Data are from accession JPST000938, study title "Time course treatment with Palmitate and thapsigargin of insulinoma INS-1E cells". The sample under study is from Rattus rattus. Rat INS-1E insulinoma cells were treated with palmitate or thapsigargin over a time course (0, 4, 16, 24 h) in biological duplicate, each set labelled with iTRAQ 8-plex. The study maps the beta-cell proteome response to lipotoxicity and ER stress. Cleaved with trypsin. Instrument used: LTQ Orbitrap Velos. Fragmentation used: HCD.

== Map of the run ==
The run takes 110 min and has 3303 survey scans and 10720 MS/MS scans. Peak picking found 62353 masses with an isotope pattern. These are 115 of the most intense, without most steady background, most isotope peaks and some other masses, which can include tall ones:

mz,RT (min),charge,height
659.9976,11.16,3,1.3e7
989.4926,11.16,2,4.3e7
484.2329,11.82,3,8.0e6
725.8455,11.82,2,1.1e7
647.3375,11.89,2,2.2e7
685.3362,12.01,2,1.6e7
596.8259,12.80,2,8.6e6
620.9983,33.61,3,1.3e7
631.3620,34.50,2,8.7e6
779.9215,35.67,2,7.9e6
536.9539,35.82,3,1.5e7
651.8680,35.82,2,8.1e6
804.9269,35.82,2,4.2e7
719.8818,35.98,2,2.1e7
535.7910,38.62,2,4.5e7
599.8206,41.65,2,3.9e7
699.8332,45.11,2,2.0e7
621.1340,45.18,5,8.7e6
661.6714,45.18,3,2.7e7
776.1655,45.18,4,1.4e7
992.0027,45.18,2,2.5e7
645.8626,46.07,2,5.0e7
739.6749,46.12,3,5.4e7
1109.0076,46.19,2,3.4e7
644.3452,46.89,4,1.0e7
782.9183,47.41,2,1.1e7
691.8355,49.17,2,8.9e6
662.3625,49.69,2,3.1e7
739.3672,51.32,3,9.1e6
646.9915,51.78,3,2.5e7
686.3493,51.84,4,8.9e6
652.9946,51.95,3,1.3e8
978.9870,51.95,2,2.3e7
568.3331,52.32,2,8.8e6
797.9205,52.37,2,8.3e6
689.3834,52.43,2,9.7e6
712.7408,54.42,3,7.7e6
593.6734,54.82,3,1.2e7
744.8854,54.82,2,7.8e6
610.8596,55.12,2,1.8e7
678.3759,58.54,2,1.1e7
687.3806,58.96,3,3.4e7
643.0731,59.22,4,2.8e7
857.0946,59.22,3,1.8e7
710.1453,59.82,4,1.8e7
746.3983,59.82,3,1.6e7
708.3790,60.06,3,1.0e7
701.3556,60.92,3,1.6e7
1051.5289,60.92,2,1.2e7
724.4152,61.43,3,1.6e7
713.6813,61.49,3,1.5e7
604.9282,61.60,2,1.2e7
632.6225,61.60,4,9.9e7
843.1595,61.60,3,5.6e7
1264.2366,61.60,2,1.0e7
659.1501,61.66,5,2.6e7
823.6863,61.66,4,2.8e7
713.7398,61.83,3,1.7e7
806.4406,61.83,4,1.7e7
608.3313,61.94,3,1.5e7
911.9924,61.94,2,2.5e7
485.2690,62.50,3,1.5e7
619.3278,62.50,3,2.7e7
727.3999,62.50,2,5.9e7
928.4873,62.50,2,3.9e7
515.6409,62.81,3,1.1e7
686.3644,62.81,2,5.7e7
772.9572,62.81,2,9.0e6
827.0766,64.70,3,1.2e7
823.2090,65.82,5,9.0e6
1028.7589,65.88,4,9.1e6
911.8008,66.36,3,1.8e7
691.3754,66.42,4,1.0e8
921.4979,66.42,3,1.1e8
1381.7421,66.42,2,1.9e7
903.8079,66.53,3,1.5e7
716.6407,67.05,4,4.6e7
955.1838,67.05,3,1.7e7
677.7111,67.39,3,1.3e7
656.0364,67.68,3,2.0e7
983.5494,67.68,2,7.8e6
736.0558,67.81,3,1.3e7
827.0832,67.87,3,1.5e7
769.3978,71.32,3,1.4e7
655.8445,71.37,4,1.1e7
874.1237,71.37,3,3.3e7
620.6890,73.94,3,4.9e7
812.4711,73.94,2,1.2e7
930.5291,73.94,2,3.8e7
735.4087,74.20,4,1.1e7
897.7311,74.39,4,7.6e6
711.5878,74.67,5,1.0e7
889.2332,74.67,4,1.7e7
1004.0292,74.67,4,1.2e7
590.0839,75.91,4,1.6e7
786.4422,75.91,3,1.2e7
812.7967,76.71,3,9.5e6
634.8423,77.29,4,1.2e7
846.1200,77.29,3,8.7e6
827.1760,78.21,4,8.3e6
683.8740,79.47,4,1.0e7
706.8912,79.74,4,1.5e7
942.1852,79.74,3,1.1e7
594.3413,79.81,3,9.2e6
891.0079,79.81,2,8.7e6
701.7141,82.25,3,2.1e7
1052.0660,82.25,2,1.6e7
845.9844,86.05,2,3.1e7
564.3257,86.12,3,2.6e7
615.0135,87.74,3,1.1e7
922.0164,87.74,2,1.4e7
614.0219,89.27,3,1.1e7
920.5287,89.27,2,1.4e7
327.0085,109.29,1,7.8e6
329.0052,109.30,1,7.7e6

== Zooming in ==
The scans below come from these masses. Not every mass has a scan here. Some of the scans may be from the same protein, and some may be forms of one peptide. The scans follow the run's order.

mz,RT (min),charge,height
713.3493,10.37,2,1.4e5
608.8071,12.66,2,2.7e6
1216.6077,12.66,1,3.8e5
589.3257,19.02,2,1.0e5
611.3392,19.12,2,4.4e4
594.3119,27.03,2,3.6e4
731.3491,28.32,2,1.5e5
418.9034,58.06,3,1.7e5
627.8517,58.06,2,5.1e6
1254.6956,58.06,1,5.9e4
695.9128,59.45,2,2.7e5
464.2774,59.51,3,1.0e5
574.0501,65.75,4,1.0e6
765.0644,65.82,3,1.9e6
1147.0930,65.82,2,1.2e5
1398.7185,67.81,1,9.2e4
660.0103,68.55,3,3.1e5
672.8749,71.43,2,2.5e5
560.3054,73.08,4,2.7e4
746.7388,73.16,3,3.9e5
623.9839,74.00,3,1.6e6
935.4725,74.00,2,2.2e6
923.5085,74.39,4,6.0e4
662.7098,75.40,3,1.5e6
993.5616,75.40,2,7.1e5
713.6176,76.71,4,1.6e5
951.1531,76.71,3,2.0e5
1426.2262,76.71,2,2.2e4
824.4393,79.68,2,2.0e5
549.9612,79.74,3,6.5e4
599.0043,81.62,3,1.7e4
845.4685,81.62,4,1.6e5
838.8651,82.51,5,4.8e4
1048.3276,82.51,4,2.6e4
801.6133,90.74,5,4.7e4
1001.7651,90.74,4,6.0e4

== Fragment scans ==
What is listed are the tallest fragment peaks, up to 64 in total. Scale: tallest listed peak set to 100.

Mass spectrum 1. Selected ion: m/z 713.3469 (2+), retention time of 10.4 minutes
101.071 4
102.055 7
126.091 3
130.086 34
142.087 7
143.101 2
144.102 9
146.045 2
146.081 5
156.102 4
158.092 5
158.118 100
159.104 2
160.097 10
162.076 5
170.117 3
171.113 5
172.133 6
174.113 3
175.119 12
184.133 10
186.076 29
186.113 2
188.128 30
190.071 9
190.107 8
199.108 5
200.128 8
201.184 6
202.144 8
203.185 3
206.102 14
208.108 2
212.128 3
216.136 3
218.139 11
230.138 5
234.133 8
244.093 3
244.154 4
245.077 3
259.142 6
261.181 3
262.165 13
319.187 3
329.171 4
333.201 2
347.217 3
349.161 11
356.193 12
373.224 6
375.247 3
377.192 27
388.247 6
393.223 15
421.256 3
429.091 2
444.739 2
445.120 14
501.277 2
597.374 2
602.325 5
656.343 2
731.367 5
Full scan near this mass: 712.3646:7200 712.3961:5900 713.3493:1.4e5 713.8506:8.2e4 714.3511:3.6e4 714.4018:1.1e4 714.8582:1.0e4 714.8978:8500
Ranking:
#1 (itraq8)-M(ox)AGDETQPTR	90%
From: Splicing regulatory glutamine/lysine-rich protein 1 (Srek1, Q9JKL7, Rattus norvegicus)
Marked peaks:
101.071	imm. Q
102.055	imm. E
158.092	y1-NH3
175.119	y1
259.142	y2-NH3
356.193	y3-NH3
373.224	y3
501.277	y4
602.325	y5
731.367	y6

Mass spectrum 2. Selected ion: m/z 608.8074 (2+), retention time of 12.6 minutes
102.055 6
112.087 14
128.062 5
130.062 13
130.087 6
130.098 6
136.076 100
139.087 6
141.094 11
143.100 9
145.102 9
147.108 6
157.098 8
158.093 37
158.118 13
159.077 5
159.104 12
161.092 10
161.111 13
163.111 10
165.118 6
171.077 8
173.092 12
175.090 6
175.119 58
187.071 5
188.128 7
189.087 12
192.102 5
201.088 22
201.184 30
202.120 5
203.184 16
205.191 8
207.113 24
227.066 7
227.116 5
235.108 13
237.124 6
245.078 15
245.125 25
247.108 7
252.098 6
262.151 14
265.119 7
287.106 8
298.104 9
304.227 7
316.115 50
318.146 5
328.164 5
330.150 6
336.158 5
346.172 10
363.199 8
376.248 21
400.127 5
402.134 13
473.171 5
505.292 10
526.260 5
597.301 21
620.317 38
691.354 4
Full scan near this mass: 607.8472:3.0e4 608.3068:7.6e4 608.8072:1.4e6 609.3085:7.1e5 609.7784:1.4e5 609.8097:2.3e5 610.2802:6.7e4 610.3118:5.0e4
Ranking:
#1 (itraq8)-AEDAYTSR	99%
From: Clustered mitochondria protein homolog (Cluh, A0A0U1RRV5, Rattus norvegicus)
Marked peaks:
102.055	imm. E
112.087	imm. R-NH3
136.076	imm. Y
158.093	y1-NH3
159.077	int(DA-CO)
161.092	int(TS-CO)
171.077	int(TS-H2O)
175.119	y1
187.071	int(DA)
189.087	int(TS)
207.113	int(AY-CO)
227.066	int(ED-H2O)
235.108	int(AY)
237.124	int(YT-CO)
245.078	int(ED)
245.125	y2-NH3
247.108	int(YT-H2O)
262.151	y2
265.119	int(YT)
298.104	int(EDA-H2O)
316.115	int(EDA)
318.146	int(AYT-H2O)
336.158	int(AYT)
346.172	y3-NH3
363.199	y3
376.248	b1
505.292	b2
526.260	y4
597.301	y5
620.317	b3
691.354	b4

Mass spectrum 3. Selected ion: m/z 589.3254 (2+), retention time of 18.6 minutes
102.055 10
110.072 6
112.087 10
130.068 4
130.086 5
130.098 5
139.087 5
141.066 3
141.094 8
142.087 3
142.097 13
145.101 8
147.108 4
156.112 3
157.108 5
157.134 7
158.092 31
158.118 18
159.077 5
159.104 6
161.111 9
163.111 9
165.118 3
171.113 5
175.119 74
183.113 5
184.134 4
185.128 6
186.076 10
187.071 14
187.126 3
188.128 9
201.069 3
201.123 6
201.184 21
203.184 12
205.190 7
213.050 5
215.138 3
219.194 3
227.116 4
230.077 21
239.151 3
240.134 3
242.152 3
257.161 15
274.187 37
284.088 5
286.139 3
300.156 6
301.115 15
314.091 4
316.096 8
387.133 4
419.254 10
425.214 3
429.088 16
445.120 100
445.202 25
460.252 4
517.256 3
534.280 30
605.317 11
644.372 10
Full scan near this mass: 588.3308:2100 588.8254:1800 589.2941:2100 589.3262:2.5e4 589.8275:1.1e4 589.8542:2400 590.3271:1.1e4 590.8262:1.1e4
Ranking:
#1 (itraq8)-NDAIGEVR	99%
From: Synaptotagmin-5 (Syt5, P47861, Rattus norvegicus)
Marked peaks:
102.055	imm. E
112.087	imm. R-NH3
157.108	y1-H2O
158.092	y1-NH3
175.119	y1
242.152	int(AIG)
257.161	y2-NH3
274.187	y2
286.139	int(GEV)
300.156	int(DAI)
419.254	b1
460.252	y4
517.256	b2-NH3
534.280	b2
605.317	b3
644.372	y6

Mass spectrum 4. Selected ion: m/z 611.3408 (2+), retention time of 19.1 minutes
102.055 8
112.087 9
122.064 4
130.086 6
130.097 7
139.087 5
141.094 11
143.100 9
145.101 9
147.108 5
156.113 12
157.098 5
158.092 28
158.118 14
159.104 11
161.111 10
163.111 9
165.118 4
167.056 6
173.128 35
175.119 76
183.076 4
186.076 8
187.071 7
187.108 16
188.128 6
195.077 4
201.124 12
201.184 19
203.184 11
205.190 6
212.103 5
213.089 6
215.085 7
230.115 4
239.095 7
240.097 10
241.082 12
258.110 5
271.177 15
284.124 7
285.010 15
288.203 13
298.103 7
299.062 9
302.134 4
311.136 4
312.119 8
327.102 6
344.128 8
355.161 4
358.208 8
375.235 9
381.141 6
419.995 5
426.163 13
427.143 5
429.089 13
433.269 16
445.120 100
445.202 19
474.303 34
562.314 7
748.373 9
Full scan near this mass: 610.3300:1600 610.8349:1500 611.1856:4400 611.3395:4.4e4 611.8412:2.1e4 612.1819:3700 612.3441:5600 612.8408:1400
Ranking:
#1 (itraq8)-QEADVSIR	99%
From: Nibrin (Nbn, Q9JIL9, Rattus norvegicus)
Marked peaks:
102.055	imm. E
112.087	imm. R-NH3
158.092	y1-NH3
175.119	y1
271.177	y2-NH3
284.124	int(DVS-H2O)
288.203	y2
302.134	int(DVS)
358.208	y3-NH3
375.235	y3
433.269	b1
474.303	y4
562.314	b2
748.373	b4

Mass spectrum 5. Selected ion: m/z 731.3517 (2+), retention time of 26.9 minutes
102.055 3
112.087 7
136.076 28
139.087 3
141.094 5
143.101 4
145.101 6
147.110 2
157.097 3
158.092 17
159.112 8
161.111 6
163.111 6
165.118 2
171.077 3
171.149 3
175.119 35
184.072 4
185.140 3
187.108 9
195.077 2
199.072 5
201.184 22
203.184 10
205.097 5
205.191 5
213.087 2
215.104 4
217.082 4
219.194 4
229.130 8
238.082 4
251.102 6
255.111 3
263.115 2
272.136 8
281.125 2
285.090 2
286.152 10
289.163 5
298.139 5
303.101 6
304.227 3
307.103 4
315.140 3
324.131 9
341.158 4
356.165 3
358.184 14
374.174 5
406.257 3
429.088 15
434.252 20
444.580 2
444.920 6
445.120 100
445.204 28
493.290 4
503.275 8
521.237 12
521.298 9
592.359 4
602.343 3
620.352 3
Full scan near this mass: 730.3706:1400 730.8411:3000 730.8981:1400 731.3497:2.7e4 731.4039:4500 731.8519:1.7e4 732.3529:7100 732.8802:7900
Ranking: no peptide assigned

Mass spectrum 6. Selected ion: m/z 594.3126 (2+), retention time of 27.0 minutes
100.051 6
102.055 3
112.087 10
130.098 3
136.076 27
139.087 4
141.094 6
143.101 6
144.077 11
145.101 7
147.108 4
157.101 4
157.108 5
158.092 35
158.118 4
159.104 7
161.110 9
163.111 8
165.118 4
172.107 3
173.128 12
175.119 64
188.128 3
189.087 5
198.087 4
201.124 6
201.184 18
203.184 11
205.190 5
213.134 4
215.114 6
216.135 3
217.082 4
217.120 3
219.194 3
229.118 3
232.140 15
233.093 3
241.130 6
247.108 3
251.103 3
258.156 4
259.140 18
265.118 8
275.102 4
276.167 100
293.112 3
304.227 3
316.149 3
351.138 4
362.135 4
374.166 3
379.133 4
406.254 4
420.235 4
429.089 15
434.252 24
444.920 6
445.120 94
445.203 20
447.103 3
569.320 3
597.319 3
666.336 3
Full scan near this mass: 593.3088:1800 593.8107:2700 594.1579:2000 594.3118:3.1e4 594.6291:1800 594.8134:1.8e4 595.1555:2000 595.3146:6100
Ranking:
#1 (itraq8)-EYSLDTR	98%
From: Superkiller complex protein 8 (Skic8, Q4V7A0, Rattus norvegicus)
Marked peaks:
102.055	imm. E
112.087	imm. R-NH3
136.076	imm. Y
157.108	y1-H2O
158.092	y1-NH3
173.128	int(SL-CO)
175.119	y1
189.087	int(DT-CO)
201.124	int(SL)
217.082	int(DT)
229.118	int(LD)
233.093	int(YS-H2O)
251.103	int(YS)
258.156	y2-H2O
259.140	y2-NH3
276.167	y2
316.149	int(SLD)
374.166	y3-NH3
406.254	a1
434.252	b1
569.320	a2
597.319	b2
666.336	b3-H2O

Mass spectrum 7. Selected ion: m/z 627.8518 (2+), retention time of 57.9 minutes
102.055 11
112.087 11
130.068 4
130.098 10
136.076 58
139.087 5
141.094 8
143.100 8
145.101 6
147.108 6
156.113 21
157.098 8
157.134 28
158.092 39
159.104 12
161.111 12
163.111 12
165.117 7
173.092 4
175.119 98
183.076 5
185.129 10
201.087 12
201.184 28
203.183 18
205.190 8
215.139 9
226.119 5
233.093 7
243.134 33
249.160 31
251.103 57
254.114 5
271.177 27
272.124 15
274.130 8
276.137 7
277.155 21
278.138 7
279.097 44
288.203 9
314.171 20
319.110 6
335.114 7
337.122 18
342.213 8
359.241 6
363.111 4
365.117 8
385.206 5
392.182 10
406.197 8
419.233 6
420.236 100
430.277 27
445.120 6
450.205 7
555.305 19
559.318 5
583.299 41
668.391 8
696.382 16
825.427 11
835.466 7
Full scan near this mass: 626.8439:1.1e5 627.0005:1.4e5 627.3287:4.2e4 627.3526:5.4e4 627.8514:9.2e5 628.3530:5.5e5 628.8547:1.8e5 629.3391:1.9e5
Ranking:
#1 (itraq8)-DYLEAAIR	99%
From: ATP-dependent RNA helicase DHX15 (Dhx15, A0A8I5ZT94, Rattus norvegicus)
Marked peaks:
102.055	imm. E
112.087	imm. R-NH3
136.076	imm. Y
157.134	int(AI-CO)
158.092	y1-NH3
173.092	int(EA-CO)
175.119	y1
183.076	int(EA-H2O)
185.129	int(AI)
201.087	int(EA)
215.139	int(LE-CO)
243.134	int(LE)
249.160	int(YL-CO)
254.114	int(EAA-H2O)
271.177	y2-NH3
272.124	int(EAA)
277.155	int(YL)
288.203	y2
314.171	int(LEA)
342.213	y3-NH3
359.241	y3
385.206	int(LEAA)
406.197	int(YLE)
420.236	b1
430.277	y4
555.305	a2
559.318	y5
583.299	b2
668.391	a3
696.382	b3
825.427	b4
835.466	y7

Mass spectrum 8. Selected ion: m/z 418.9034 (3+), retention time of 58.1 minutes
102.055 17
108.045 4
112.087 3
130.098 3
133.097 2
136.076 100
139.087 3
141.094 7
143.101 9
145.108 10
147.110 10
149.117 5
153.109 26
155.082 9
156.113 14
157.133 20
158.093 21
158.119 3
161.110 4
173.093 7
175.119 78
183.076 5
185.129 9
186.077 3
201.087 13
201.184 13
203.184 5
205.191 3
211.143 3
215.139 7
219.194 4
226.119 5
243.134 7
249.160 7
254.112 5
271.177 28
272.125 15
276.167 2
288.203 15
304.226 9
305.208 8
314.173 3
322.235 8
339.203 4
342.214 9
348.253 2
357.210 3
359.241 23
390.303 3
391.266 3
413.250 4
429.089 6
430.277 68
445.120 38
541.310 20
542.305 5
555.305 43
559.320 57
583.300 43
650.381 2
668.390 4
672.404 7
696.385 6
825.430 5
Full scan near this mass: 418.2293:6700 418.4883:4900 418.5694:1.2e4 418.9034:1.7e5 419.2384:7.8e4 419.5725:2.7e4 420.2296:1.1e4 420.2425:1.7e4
Same neutral mass as scan 7, at another charge and at about the same time. Recurring here: that scan's b2, b3, b4, y1, y2, y3, y4 and y5.
Ranking:
#1 (itraq8)-DYLEAAIR	99%
From: ATP-dependent RNA helicase DHX15 (Dhx15, A0A8I5ZT94, Rattus norvegicus)
Marked peaks:
102.055	imm. E
112.087	imm. R-NH3
136.076	imm. Y
157.133	int(AI-CO)
158.093	y1-NH3
173.093	int(EA-CO)
175.119	y1
183.076	int(EA-H2O)
185.129	int(AI)
201.087	int(EA)
215.139	int(LE-CO)
243.134	int(LE)
254.112	int(EAA-H2O)
271.177	y2-NH3
272.125	int(EAA)
288.203	y2
305.208	tag ion
314.173	int(LEA)
342.214	y3-NH3
359.241	y3
413.250	y4-NH3
430.277	y4
541.310	y5-H2O
542.305	y5-H2O iso1
555.305	a2
559.320	y5
583.300	b2
668.390	a3
672.404	y6
696.385	b3
825.430	b4

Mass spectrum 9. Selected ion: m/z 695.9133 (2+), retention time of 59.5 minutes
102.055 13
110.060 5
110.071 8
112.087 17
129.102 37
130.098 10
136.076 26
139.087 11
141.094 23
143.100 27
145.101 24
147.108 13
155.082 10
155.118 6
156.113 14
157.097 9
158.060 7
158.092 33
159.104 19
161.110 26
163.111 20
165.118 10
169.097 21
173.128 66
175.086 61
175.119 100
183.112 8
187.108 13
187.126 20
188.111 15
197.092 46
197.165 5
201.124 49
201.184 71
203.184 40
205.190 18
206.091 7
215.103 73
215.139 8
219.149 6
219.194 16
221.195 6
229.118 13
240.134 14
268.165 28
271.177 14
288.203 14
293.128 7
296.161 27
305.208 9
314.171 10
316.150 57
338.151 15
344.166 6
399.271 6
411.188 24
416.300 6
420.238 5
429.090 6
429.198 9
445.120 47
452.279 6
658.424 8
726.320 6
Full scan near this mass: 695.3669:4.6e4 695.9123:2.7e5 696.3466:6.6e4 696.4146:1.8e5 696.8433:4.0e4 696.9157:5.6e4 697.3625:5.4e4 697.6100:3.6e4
Ranking:
#1 (ac)-ATVDLEK(itraq8)LR	99%
From: ATP-dependent 6-phosphofructokinase, liver type (Pfkl, P30835, Rattus norvegicus)
Marked peaks:
102.055	imm. E
112.087	imm. R-NH3
158.092	y1-NH3
175.119	y1
187.108	a2
197.092	b2-H2O
215.103	b2
271.177	y2-NH3
288.203	y2
296.161	b3-H2O
305.208	tag ion
314.171	b3
316.150	int(TVD)
411.188	b4-H2O
429.198	b4

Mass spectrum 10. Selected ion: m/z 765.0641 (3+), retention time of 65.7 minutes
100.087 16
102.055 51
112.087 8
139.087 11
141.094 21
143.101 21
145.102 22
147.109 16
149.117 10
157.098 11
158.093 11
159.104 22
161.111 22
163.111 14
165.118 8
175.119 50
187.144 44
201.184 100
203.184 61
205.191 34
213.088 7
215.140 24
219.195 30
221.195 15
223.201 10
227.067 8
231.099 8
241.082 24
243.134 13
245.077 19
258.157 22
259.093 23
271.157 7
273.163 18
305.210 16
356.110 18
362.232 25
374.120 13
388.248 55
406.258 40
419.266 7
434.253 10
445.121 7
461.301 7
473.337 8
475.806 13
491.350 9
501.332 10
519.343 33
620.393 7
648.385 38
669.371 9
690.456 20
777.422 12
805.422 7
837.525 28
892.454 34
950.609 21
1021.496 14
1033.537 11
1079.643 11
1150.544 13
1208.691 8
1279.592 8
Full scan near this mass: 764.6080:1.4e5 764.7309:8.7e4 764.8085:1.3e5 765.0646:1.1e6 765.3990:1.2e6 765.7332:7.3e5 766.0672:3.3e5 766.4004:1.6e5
Ranking:
#1 (itraq8)-TLEEDEEELFK(itraq8)M(ox)R	99%
From: RAN binding protein 1 (Ranbp1, D4A2G9, Rattus norvegicus)
Marked peaks:
102.055	imm. E
112.087	imm. R-NH3
158.093	y1-NH3
175.119	y1
258.157	y2-CH4SO
305.210	tag ion
356.110	int(EED-H2O)
374.120	int(EED)
406.258	b1
491.350	a2
501.332	b2-H2O
519.343	b2
620.393	a3
648.385	b3
690.456	y3-CH4SO
777.422	b4
837.525	y4-CH4SO
892.454	b5
950.609	y5-CH4SO
1021.496	b6
1079.643	y6-CH4SO
1150.544	b7
1208.691	y7-CH4SO
1279.592	b8

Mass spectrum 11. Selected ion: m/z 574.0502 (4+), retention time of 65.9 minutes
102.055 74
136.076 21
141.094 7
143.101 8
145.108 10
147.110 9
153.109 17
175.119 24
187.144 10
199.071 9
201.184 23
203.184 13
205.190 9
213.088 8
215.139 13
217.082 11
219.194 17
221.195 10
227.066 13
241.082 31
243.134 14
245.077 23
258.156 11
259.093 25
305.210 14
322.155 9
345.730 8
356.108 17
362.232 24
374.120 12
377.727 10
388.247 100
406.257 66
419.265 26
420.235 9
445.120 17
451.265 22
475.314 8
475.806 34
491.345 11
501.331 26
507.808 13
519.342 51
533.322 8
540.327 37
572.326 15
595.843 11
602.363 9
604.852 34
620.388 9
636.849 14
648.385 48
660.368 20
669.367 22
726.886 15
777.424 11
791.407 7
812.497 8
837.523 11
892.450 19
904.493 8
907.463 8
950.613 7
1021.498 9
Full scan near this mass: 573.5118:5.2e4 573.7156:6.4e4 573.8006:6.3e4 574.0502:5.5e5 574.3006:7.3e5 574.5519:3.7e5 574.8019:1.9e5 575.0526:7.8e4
The same neutral mass as scan 10, at another charge and at about the same time. Recurring here: scan 10's b1, b2, b3, b4, b5, b6 and y1.
Ranking:
#1 (itraq8)-TLEEDEEELFK(itraq8)M(ox)R	99%
From: RAN binding protein 1 (Ranbp1, D4A2G9, Rattus norvegicus)
Marked peaks:
102.055	imm. E
175.119	y1
258.156	y2-CH4SO
305.210	tag ion
322.155	y2
345.730	y3-CH4SO++
356.108	int(EED-H2O)
374.120	int(EED)
377.727	y3++
406.257	b1
419.265	y4-CH4SO++
451.265	y4++
475.806	y5-CH4SO++
491.345	a2
501.331	b2-H2O
507.808	y5++
519.342	b2
540.327	y6-CH4SO++
572.326	y6++
604.852	y7-CH4SO++
620.388	a3
636.849	y7++
648.385	b3
777.424	b4
837.523	y4-CH4SO
892.450	b5
950.613	y5-CH4SO
1021.498	b6

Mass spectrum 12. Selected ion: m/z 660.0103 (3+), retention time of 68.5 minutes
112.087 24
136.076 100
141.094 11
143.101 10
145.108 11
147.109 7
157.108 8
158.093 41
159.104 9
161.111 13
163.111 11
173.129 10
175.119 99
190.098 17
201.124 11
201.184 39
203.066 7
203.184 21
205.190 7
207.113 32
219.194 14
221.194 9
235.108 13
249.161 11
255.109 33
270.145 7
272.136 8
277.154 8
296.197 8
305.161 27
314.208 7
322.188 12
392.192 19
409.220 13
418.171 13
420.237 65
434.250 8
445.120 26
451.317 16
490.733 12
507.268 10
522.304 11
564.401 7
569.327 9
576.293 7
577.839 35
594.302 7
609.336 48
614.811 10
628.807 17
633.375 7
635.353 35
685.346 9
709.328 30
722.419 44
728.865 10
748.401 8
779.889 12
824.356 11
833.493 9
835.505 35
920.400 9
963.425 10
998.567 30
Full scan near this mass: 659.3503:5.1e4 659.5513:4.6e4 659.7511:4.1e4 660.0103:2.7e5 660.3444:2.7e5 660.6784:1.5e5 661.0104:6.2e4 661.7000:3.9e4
Ranking:
#1 (itraq8)-DSSDDRYLLSLSFR	99%
From: Suppressor of cytokine signaling 6 (Socs6, D3ZS84, Rattus norvegicus)
Marked peaks:
112.087	imm. R-NH3
136.076	imm. Y
157.108	y1-H2O
158.093	y1-NH3
173.129	int(LS-CO)
175.119	y1
201.124	int(LS)
203.066	int(SD)
207.113	int(SF-CO)
235.108	int(SF)
249.161	int(YL-CO)
272.136	int(DR)
277.154	int(YL)
296.197	int(LLS-H2O)
314.208	int(LLS)
322.188	y2
392.192	y3-NH3
409.220	y3
420.237	b1
490.733	b6++
507.268	b2
522.304	y4
569.327	y9-NH3++
576.293	b3-H2O
577.839	y9++
594.302	b3
609.336	y5
628.807	b8++
635.353	y10++
685.346	b9++
709.328	b4
722.419	y6
728.865	b10++
779.889	y13++
824.356	b5
835.505	y7
963.425	b6-NH3
998.567	y8

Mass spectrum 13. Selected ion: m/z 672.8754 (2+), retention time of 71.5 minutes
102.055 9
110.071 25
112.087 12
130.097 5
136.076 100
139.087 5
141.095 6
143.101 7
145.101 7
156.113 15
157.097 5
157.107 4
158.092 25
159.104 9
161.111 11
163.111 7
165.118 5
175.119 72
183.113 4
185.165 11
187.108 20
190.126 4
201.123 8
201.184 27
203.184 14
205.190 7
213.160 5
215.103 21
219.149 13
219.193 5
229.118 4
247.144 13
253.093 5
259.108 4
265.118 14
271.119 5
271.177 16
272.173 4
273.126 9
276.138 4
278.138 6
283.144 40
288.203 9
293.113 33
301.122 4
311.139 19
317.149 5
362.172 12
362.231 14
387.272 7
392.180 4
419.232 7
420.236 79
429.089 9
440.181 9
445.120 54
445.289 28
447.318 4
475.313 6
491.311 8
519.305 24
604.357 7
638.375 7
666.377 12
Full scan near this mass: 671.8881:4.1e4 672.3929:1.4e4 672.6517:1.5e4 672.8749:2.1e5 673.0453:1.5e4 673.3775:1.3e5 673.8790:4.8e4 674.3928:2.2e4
Ranking:
#1 (itraq8)-DVFYEVLR	99%
From: Codanin 1 (Cdan1, A0ABK0LK58, Rattus norvegicus)
Marked peaks:
102.055	imm. E
112.087	imm. R-NH3
136.076	imm. Y
157.107	y1-H2O
158.092	y1-NH3
175.119	y1
271.177	y2-NH3
288.203	y2
387.272	y3
392.180	int(YEV)
420.236	b1
440.181	int(FYE)
491.311	a2
519.305	b2
666.377	b3

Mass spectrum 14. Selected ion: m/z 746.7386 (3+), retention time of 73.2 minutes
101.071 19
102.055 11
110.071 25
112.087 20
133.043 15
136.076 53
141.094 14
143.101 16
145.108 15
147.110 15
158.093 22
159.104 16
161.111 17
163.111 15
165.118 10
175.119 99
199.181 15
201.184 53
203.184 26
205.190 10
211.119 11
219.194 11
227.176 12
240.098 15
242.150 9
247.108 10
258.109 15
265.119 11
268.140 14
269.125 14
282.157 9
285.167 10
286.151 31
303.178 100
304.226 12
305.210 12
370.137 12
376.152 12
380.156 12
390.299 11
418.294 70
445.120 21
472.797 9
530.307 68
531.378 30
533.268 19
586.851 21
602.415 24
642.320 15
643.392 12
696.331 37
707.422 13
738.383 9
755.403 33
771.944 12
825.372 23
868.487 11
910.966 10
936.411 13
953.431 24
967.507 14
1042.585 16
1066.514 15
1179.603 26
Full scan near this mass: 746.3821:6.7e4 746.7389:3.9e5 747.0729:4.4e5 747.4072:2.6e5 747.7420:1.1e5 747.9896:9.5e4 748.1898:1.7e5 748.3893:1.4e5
Ranking:
#1 (itraq8)-LLAARDDLLQEYTEQR	99%
From: Supervillin (Svil, A0A8I6GFU3, Rattus norvegicus)
Marked peaks:
101.071	imm. Q
102.055	imm. E
112.087	imm. R-NH3
136.076	imm. Y
158.093	y1-NH3
175.119	y1
199.181	int(LL-CO)
227.176	int(LL)
240.098	int(QE-H2O)
242.150	int(LQ)
247.108	int(YT-H2O)
258.109	int(QE)
265.119	int(YT)
285.167	y2-H2O
286.151	y2-NH3
303.178	y2
305.210	tag ion
390.299	a1
418.294	b1
472.797	b6++
530.307	b7++
531.378	b2
533.268	y4
586.851	b8++
602.415	b3
643.392	b9++
696.331	y5
707.422	b10++
771.944	b11++
825.372	y6
910.966	y15++
936.411	y7-NH3
953.431	y7
1042.585	b7-NH3
1066.514	y8
1179.603	y9

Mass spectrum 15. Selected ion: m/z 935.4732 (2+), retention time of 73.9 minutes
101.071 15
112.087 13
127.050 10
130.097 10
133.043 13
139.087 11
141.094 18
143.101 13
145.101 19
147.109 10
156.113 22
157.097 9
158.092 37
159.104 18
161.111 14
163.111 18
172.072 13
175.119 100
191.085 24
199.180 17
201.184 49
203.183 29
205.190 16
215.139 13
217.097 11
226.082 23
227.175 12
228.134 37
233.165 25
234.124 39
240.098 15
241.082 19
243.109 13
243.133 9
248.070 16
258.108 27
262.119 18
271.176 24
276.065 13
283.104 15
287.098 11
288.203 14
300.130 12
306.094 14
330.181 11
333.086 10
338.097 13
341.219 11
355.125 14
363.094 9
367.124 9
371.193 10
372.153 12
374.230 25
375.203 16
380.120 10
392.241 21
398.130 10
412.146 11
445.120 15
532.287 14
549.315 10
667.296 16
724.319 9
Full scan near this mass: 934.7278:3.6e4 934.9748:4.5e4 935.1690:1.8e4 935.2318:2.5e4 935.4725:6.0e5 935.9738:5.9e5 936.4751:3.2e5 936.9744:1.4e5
Ranking:
#1 (itraq8)-SC(cam)DGNQELLNFLR	99%
From: Tyrosine-protein kinase BAZ1B (Baz1b, A6J0E2, Rattus norvegicus)
Marked peaks:
101.071	imm. Q
112.087	imm. R-NH3
133.043	imm. C(cam)
158.092	y1-NH3
175.119	y1
271.176	y2-NH3
287.098	int(DGN)
288.203	y2
300.130	int(GNQ)
333.086	int(C(cam)DG)
341.219	int(LLN)
371.193	int(QEL)
372.153	int(NQE)
375.203	int(LNF)
392.241	b1
532.287	y4-NH3
549.315	y4
667.296	b3
724.319	b4

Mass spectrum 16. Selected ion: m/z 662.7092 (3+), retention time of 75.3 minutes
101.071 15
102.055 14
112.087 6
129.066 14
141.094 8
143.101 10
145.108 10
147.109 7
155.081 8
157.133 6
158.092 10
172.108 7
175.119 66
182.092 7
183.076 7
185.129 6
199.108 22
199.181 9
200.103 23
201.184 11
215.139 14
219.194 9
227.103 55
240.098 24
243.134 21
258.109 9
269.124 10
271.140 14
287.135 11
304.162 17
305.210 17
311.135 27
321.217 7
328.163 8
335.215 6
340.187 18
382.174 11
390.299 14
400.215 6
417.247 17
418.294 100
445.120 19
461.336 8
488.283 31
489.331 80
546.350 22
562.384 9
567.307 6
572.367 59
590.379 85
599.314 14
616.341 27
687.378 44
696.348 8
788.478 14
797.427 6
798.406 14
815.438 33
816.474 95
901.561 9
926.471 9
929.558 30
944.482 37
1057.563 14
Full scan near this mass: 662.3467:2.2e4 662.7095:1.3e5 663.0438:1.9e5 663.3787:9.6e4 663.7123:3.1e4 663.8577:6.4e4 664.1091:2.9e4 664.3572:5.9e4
Ranking:
#1 (itraq8)-LATPELLEQAQALER	99%
From: eEF1A lysine and N-terminal methyltransferase (Mettl13, A0A8I5ZV13, Rattus norvegicus)
Marked peaks:
101.071	imm. Q
102.055	imm. E
112.087	imm. R-NH3
157.133	int(AL-CO)
158.092	y1-NH3
172.108	int(QA-CO)
175.119	y1
185.129	int(AL)
199.108	int(TP)
200.103	int(QA)
215.139	int(EL-CO)
227.103	int(PE)
240.098	int(EQ-H2O)
243.134	int(EL)
258.109	int(EQ)
271.140	int(AQA)
287.135	y2-NH3
304.162	y2
305.210	tag ion
328.163	int(QAQ)
340.187	int(PEL)
390.299	a1
400.215	y3-NH3
417.247	y3
418.294	b1
461.336	a2
488.283	y4
489.331	b2
562.384	a3
572.367	b3-H2O
590.379	b3
599.314	y5-NH3
616.341	y5
687.378	y6
788.478	a5
797.427	y7-H2O
798.406	y7-NH3
815.438	y7
816.474	b5
901.561	a6
926.471	y8-H2O
929.558	b6
944.482	y8
1057.563	y9

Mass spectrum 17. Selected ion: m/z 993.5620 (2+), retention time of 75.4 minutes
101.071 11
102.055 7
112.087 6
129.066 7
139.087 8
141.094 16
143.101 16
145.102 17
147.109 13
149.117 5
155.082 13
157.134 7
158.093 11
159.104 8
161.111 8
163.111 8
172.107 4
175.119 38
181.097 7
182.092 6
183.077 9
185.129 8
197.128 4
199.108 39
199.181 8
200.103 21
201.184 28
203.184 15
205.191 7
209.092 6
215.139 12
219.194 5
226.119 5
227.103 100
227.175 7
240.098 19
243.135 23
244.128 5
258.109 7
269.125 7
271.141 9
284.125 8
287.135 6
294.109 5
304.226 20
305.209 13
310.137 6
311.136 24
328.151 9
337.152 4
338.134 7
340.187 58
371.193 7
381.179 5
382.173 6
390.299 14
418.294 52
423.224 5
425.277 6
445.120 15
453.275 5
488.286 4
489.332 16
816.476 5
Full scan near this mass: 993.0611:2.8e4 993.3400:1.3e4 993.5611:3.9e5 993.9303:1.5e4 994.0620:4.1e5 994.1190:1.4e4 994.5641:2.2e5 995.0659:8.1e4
Same neutral mass as scan 16, at another charge and at about the same time. Shared peaks include that scan's b1, b2, b5, y1 and y4.
Ranking:
#1 (itraq8)-LATPELLEQAQALER	90%
From: eEF1A lysine and N-terminal methyltransferase (Mettl13, A0A8I5ZV13, Rattus norvegicus)
Marked peaks:
101.071	imm. Q
102.055	imm. E
112.087	imm. R-NH3
158.093	y1-NH3
175.119	y1
287.135	y2-NH3
305.209	tag ion
390.299	a1
418.294	b1
488.286	y4
489.332	b2
816.476	b5

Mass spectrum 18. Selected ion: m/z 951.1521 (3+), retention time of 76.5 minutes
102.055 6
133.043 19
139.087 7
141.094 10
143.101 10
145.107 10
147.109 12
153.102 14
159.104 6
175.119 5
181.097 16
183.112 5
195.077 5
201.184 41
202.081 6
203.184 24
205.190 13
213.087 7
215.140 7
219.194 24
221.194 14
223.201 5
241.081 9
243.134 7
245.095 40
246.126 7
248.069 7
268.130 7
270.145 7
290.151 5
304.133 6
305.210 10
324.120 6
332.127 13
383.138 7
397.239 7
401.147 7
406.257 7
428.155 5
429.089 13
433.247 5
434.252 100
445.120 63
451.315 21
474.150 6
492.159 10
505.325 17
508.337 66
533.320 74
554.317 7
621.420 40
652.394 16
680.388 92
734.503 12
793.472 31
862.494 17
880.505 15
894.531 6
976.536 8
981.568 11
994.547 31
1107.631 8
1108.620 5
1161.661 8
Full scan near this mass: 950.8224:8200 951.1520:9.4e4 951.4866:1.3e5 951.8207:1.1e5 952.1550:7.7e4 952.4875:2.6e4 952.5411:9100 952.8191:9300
Ranking:
#1 (itraq8)-EVFLSNLEETC(cam)PM(ox)SC(cam)ILGK(itraq8)	99%
From: Polybromo 1 (Pbrm1, A0A8I5ZMW9, Rattus norvegicus)
Marked peaks:
102.055	imm. E
133.043	imm. C(cam)
202.081	int(SN)
215.140	int(LE-CO)
243.134	int(LE)
245.095	int(PM(ox))
248.069	int(SC(cam))
305.210	tag ion
332.127	int(PM(ox)S)
406.257	a1
434.252	b1
451.315	y1
492.159	int(C(cam)PM(ox)S)
505.325	a2
508.337	y2
533.320	b2
621.420	y3
652.394	a3
680.388	b3
734.503	y4
793.472	b4
862.494	b5-H2O
880.505	b5
894.531	y5
976.536	b6-H2O
981.568	y6
994.547	b6
1107.631	b7
1108.620	b7 iso1
1161.661	y8-CH4SO

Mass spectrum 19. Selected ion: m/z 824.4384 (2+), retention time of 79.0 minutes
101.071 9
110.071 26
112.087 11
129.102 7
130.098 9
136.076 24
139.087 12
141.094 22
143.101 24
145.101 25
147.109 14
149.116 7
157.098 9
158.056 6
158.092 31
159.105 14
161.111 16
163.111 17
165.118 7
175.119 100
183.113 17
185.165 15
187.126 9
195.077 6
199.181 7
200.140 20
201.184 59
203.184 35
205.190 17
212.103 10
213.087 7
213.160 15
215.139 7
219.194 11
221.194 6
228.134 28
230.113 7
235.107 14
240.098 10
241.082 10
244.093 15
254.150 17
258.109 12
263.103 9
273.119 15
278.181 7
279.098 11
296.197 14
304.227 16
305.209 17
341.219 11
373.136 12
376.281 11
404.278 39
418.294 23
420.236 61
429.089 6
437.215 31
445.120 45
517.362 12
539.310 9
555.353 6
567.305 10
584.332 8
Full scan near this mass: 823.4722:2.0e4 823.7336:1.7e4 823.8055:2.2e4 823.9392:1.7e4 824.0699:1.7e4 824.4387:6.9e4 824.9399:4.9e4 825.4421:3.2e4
Ranking:
#1 (itraq8)-VLVM(ox)AVYDFDR	90%
From: Synaptotagmin-5 (Syt5, P47861, Rattus norvegicus)
Marked peaks:
112.087	imm. R-NH3
136.076	imm. Y
158.092	y1-NH3
175.119	y1
273.119	y2-NH3
305.209	tag ion
376.281	a1
404.278	b1
437.215	y3
517.362	b2

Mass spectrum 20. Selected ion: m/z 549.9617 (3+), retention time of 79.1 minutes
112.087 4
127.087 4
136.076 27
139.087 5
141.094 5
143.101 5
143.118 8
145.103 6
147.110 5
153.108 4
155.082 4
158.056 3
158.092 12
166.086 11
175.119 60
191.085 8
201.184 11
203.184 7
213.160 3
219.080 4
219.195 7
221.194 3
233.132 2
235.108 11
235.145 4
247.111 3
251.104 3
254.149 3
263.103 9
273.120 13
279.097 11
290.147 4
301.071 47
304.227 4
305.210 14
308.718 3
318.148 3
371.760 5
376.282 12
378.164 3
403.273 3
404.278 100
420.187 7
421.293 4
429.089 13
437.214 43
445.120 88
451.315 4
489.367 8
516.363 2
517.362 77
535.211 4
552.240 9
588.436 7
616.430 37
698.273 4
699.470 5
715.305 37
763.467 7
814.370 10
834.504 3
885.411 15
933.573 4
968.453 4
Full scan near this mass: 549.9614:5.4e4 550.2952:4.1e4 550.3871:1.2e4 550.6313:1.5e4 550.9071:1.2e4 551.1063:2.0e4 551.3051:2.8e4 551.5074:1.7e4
Same neutral mass as scan 19, at another charge and at about the same time. Shared peaks include scan 19's b1, b2, y1 and y3.
Ranking:
#1 (itraq8)-VLVM(ox)AVYDFDR	99%
From: Synaptotagmin-5 (Syt5, P47861, Rattus norvegicus)
Marked peaks:
112.087	imm. R-NH3
136.076	imm. Y
158.092	y1-NH3
175.119	y1
191.085	int(M(ox)A-CO)
213.160	int(LV)
219.080	int(M(ox)A)
235.108	int(DF-CO)
247.111	int(VM(ox))
251.104	int(YD-CO)
263.103	int(DF)
273.120	y2-NH3
279.097	int(YD)
290.147	y2
305.210	tag ion
318.148	int(VM(ox)A)
376.282	a1
378.164	int(VYD)
404.278	b1
420.187	y3-NH3
437.214	y3
489.367	a2
517.362	b2
535.211	y4-NH3
552.240	y4
588.436	a3
616.430	b3
698.273	y5-NH3
699.470	b4-CH4SO
715.305	y5
763.467	b4
814.370	y6
834.504	b5
885.411	y7
933.573	b6
968.453	y8-CH4SO

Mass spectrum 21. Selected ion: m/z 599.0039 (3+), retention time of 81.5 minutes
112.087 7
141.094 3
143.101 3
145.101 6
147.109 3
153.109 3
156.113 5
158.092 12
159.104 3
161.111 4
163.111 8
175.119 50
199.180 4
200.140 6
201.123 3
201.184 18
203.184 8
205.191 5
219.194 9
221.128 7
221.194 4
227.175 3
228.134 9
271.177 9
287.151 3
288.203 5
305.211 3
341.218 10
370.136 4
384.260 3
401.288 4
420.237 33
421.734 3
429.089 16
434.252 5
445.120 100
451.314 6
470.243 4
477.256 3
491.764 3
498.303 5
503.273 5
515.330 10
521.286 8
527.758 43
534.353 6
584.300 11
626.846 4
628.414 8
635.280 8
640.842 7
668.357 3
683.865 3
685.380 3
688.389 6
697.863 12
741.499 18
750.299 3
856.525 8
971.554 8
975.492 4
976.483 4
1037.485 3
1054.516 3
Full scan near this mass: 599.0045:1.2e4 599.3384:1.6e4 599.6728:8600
Ranking:
#1 (itraq8)-DTFRDDLLNLLR	99%
From: Unconventional myosin-X (Myo10, D3ZJP6, Rattus norvegicus)
Marked peaks:
112.087	imm. R-NH3
158.092	y1-NH3
175.119	y1
199.180	int(LL-CO)
200.140	int(LN-CO)
227.175	int(LL)
228.134	int(LN)
271.177	y2-NH3
288.203	y2
305.211	tag ion
341.218	int(LLN)
384.260	y3-NH3
401.288	y3
420.237	b1
470.243	b5++
498.303	y4-NH3
503.273	b2-H2O
515.330	y4
521.286	b2
527.758	b6++
584.300	b7++
628.414	y5
640.842	b8++
668.357	b3
688.389	y11++
697.863	b9++
741.499	y6
856.525	y7
971.554	y8
1037.485	b6-NH3
1054.516	b6

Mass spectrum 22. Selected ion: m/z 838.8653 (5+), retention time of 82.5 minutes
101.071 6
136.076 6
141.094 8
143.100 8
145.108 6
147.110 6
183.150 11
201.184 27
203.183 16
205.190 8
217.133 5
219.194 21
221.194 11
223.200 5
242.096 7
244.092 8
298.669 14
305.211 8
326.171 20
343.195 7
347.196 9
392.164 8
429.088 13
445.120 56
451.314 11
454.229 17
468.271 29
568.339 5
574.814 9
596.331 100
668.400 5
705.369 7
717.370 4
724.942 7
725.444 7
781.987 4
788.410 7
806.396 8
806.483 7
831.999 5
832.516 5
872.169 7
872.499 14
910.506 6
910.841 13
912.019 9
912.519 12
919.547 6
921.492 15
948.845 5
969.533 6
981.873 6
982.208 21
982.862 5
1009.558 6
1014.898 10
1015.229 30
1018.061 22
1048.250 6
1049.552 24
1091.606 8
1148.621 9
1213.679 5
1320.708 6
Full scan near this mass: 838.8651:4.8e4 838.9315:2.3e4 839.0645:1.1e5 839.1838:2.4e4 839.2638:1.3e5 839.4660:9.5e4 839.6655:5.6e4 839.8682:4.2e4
Ranking:
#1 (itraq8)-YQPLDQVVVDDK(itraq8)FPDC(cam)TLLLRFPELEK(itraq8)	99%
From: Ribonuclease H2 subunit B (Rnaseh2b, Q5XI96, Rattus norvegicus)
Marked peaks:
101.071	imm. Q
136.076	imm. Y
244.092	int(DQ)
305.211	tag ion
326.171	int(PLD)
451.314	y1
454.229	int(QPLD)
468.271	b1
568.339	a2
596.331	b2
668.400	y8++
724.942	y9++
725.444	y9++ iso1
806.483	b4
831.999	y11++
872.169	y16+++
872.499	y16+++ iso1
910.506	y17+++
910.841	y17+++ iso1
912.019	y12++
912.519	y12++ iso1
919.547	y5
921.492	b5
948.845	y18+++
969.533	y13++
981.873	y19+++
982.208	y19+++ iso1
1009.558	y14-NH3++
1014.898	y20+++
1015.229	y20+++ iso1
1018.061	y14++
1049.552	b6
1091.606	y15++
1148.621	b7

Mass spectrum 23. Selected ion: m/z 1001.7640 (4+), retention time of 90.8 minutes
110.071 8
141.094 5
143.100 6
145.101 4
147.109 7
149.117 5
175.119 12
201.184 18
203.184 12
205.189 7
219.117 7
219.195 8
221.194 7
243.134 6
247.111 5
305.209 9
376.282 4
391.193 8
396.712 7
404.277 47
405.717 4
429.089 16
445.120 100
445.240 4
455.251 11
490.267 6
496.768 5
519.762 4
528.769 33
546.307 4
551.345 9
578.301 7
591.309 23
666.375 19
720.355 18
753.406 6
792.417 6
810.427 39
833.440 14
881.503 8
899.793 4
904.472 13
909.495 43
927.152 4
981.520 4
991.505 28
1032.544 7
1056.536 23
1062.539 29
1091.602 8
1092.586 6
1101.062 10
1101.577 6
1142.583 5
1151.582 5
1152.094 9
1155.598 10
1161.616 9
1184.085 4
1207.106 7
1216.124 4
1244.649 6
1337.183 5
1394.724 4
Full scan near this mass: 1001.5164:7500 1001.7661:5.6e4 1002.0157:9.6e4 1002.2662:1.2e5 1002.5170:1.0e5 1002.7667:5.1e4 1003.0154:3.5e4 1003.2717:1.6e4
Ranking:
#1 (itraq8)-VFDSGVM(ox)VIELQTHK(itraq8)EEEM(ox)VASALETVSER	99%
From: Vacuolar protein-sorting-associated protein 36 (Vps36, P0C0A2, Rattus norvegicus)
Marked peaks:
110.071	imm. H
175.119	y1
219.117	int(VM(ox)-CO)
243.134	int(IE)
247.111	int(VM(ox))
305.209	tag ion
376.282	a1
391.193	y3
404.277	b1
490.267	y4
551.345	b2
591.309	y5
666.375	b3
720.355	y6
753.406	b4
792.417	b5-H2O
810.427	b5
833.440	y7
881.503	a6
904.472	y8
909.495	b6
981.520	b20+++
991.505	y9
1056.536	b7
1062.539	y10
1091.602	b8-CH4SO
1155.598	b8
1161.616	y11
1244.649	y12-CH4SO

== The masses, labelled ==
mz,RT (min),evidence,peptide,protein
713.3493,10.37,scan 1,(itraq8)-M(ox)AGDETQPTR,Srek1
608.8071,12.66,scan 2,(itraq8)-AEDAYTSR,Cluh
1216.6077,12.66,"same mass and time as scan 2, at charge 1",(itraq8)-AEDAYTSR,Cluh
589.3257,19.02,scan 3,(itraq8)-NDAIGEVR,Syt5
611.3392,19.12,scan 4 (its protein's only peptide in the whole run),(itraq8)-QEADVSIR,Nbn (rests on one peptide)
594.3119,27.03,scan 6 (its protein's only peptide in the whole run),(itraq8)-EYSLDTR,Skic8 (rests on one peptide)
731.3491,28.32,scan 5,no label,-
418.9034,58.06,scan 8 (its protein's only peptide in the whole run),(itraq8)-DYLEAAIR,Dhx15 (rests on one peptide)
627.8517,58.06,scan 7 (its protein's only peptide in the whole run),(itraq8)-DYLEAAIR,Dhx15 (rests on one peptide)
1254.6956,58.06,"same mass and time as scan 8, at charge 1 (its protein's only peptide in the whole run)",(itraq8)-DYLEAAIR,Dhx15 (rests on one peptide)
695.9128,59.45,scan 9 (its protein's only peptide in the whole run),(ac)-ATVDLEK(itraq8)LR,Pfkl (rests on one peptide)
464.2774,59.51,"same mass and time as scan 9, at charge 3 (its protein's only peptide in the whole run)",(ac)-ATVDLEK(itraq8)LR,Pfkl (rests on one peptide)
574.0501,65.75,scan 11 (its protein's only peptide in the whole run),(itraq8)-TLEEDEEELFK(itraq8)M(ox)R,Ranbp1 (rests on one peptide)
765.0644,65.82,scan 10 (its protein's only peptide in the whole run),(itraq8)-TLEEDEEELFK(itraq8)M(ox)R,Ranbp1 (rests on one peptide)
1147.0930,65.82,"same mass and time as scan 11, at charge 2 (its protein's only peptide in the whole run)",(itraq8)-TLEEDEEELFK(itraq8)M(ox)R,Ranbp1 (rests on one peptide)
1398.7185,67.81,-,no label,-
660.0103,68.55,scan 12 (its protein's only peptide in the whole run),(itraq8)-DSSDDRYLLSLSFR,Socs6 (rests on one peptide)
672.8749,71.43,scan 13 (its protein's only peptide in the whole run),(itraq8)-DVFYEVLR,Cdan1 (rests on one peptide)
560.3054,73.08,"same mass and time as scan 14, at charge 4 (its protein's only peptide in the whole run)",(itraq8)-LLAARDDLLQEYTEQR,Svil (rests on one peptide)
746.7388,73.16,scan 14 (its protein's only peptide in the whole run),(itraq8)-LLAARDDLLQEYTEQR,Svil (rests on one peptide)
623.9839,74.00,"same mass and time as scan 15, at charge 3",(itraq8)-SC(cam)DGNQELLNFLR,Baz1b
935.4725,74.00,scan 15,(itraq8)-SC(cam)DGNQELLNFLR,Baz1b
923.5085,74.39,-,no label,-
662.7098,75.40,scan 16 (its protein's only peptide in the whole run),(itraq8)-LATPELLEQAQALER,Mettl13 (rests on one peptide)
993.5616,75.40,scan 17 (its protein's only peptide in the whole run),(itraq8)-LATPELLEQAQALER,Mettl13 (rests on one peptide)
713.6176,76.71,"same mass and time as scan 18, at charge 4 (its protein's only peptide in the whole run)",(itraq8)-EVFLSNLEETC(cam)PM(ox)SC(cam)ILGK(itraq8),Pbrm1 (rests on one peptide)
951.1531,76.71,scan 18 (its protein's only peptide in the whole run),(itraq8)-EVFLSNLEETC(cam)PM(ox)SC(cam)ILGK(itraq8),Pbrm1 (rests on one peptide)
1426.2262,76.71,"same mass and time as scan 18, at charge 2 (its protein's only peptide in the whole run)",(itraq8)-EVFLSNLEETC(cam)PM(ox)SC(cam)ILGK(itraq8),Pbrm1 (rests on one peptide)
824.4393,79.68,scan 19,(itraq8)-VLVM(ox)AVYDFDR,Syt5
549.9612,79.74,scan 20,(itraq8)-VLVM(ox)AVYDFDR,Syt5
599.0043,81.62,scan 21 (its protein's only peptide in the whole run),(itraq8)-DTFRDDLLNLLR,Myo10 (rests on one peptide)
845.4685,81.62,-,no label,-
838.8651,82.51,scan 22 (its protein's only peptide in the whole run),(itraq8)-YQPLDQVVVDDK(itraq8)FPDC(cam)TLLLRFPELEK(itraq8),Rnaseh2b (rests on one peptide)
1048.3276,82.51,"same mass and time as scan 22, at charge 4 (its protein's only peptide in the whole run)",(itraq8)-YQPLDQVVVDDK(itraq8)FPDC(cam)TLLLRFPELEK(itraq8),Rnaseh2b (rests on one peptide)
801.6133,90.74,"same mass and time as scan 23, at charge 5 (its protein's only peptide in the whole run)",(itraq8)-VFDSGVM(ox)VIELQTHK(itraq8)EEEM(ox)VASALETVSER,Vps36 (rests on one peptide)
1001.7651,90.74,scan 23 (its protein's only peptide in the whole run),(itraq8)-VFDSGVM(ox)VIELQTHK(itraq8)EEEM(ox)VASALETVSER,Vps36 (rests on one peptide)

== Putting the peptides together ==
- Scans 3, 19 and 20: 2 peptides of Synaptotagmin-5 (Syt5, P47861, Rattus norvegicus). These scans cover residues 190-200 and 204-211 of its 386 residues.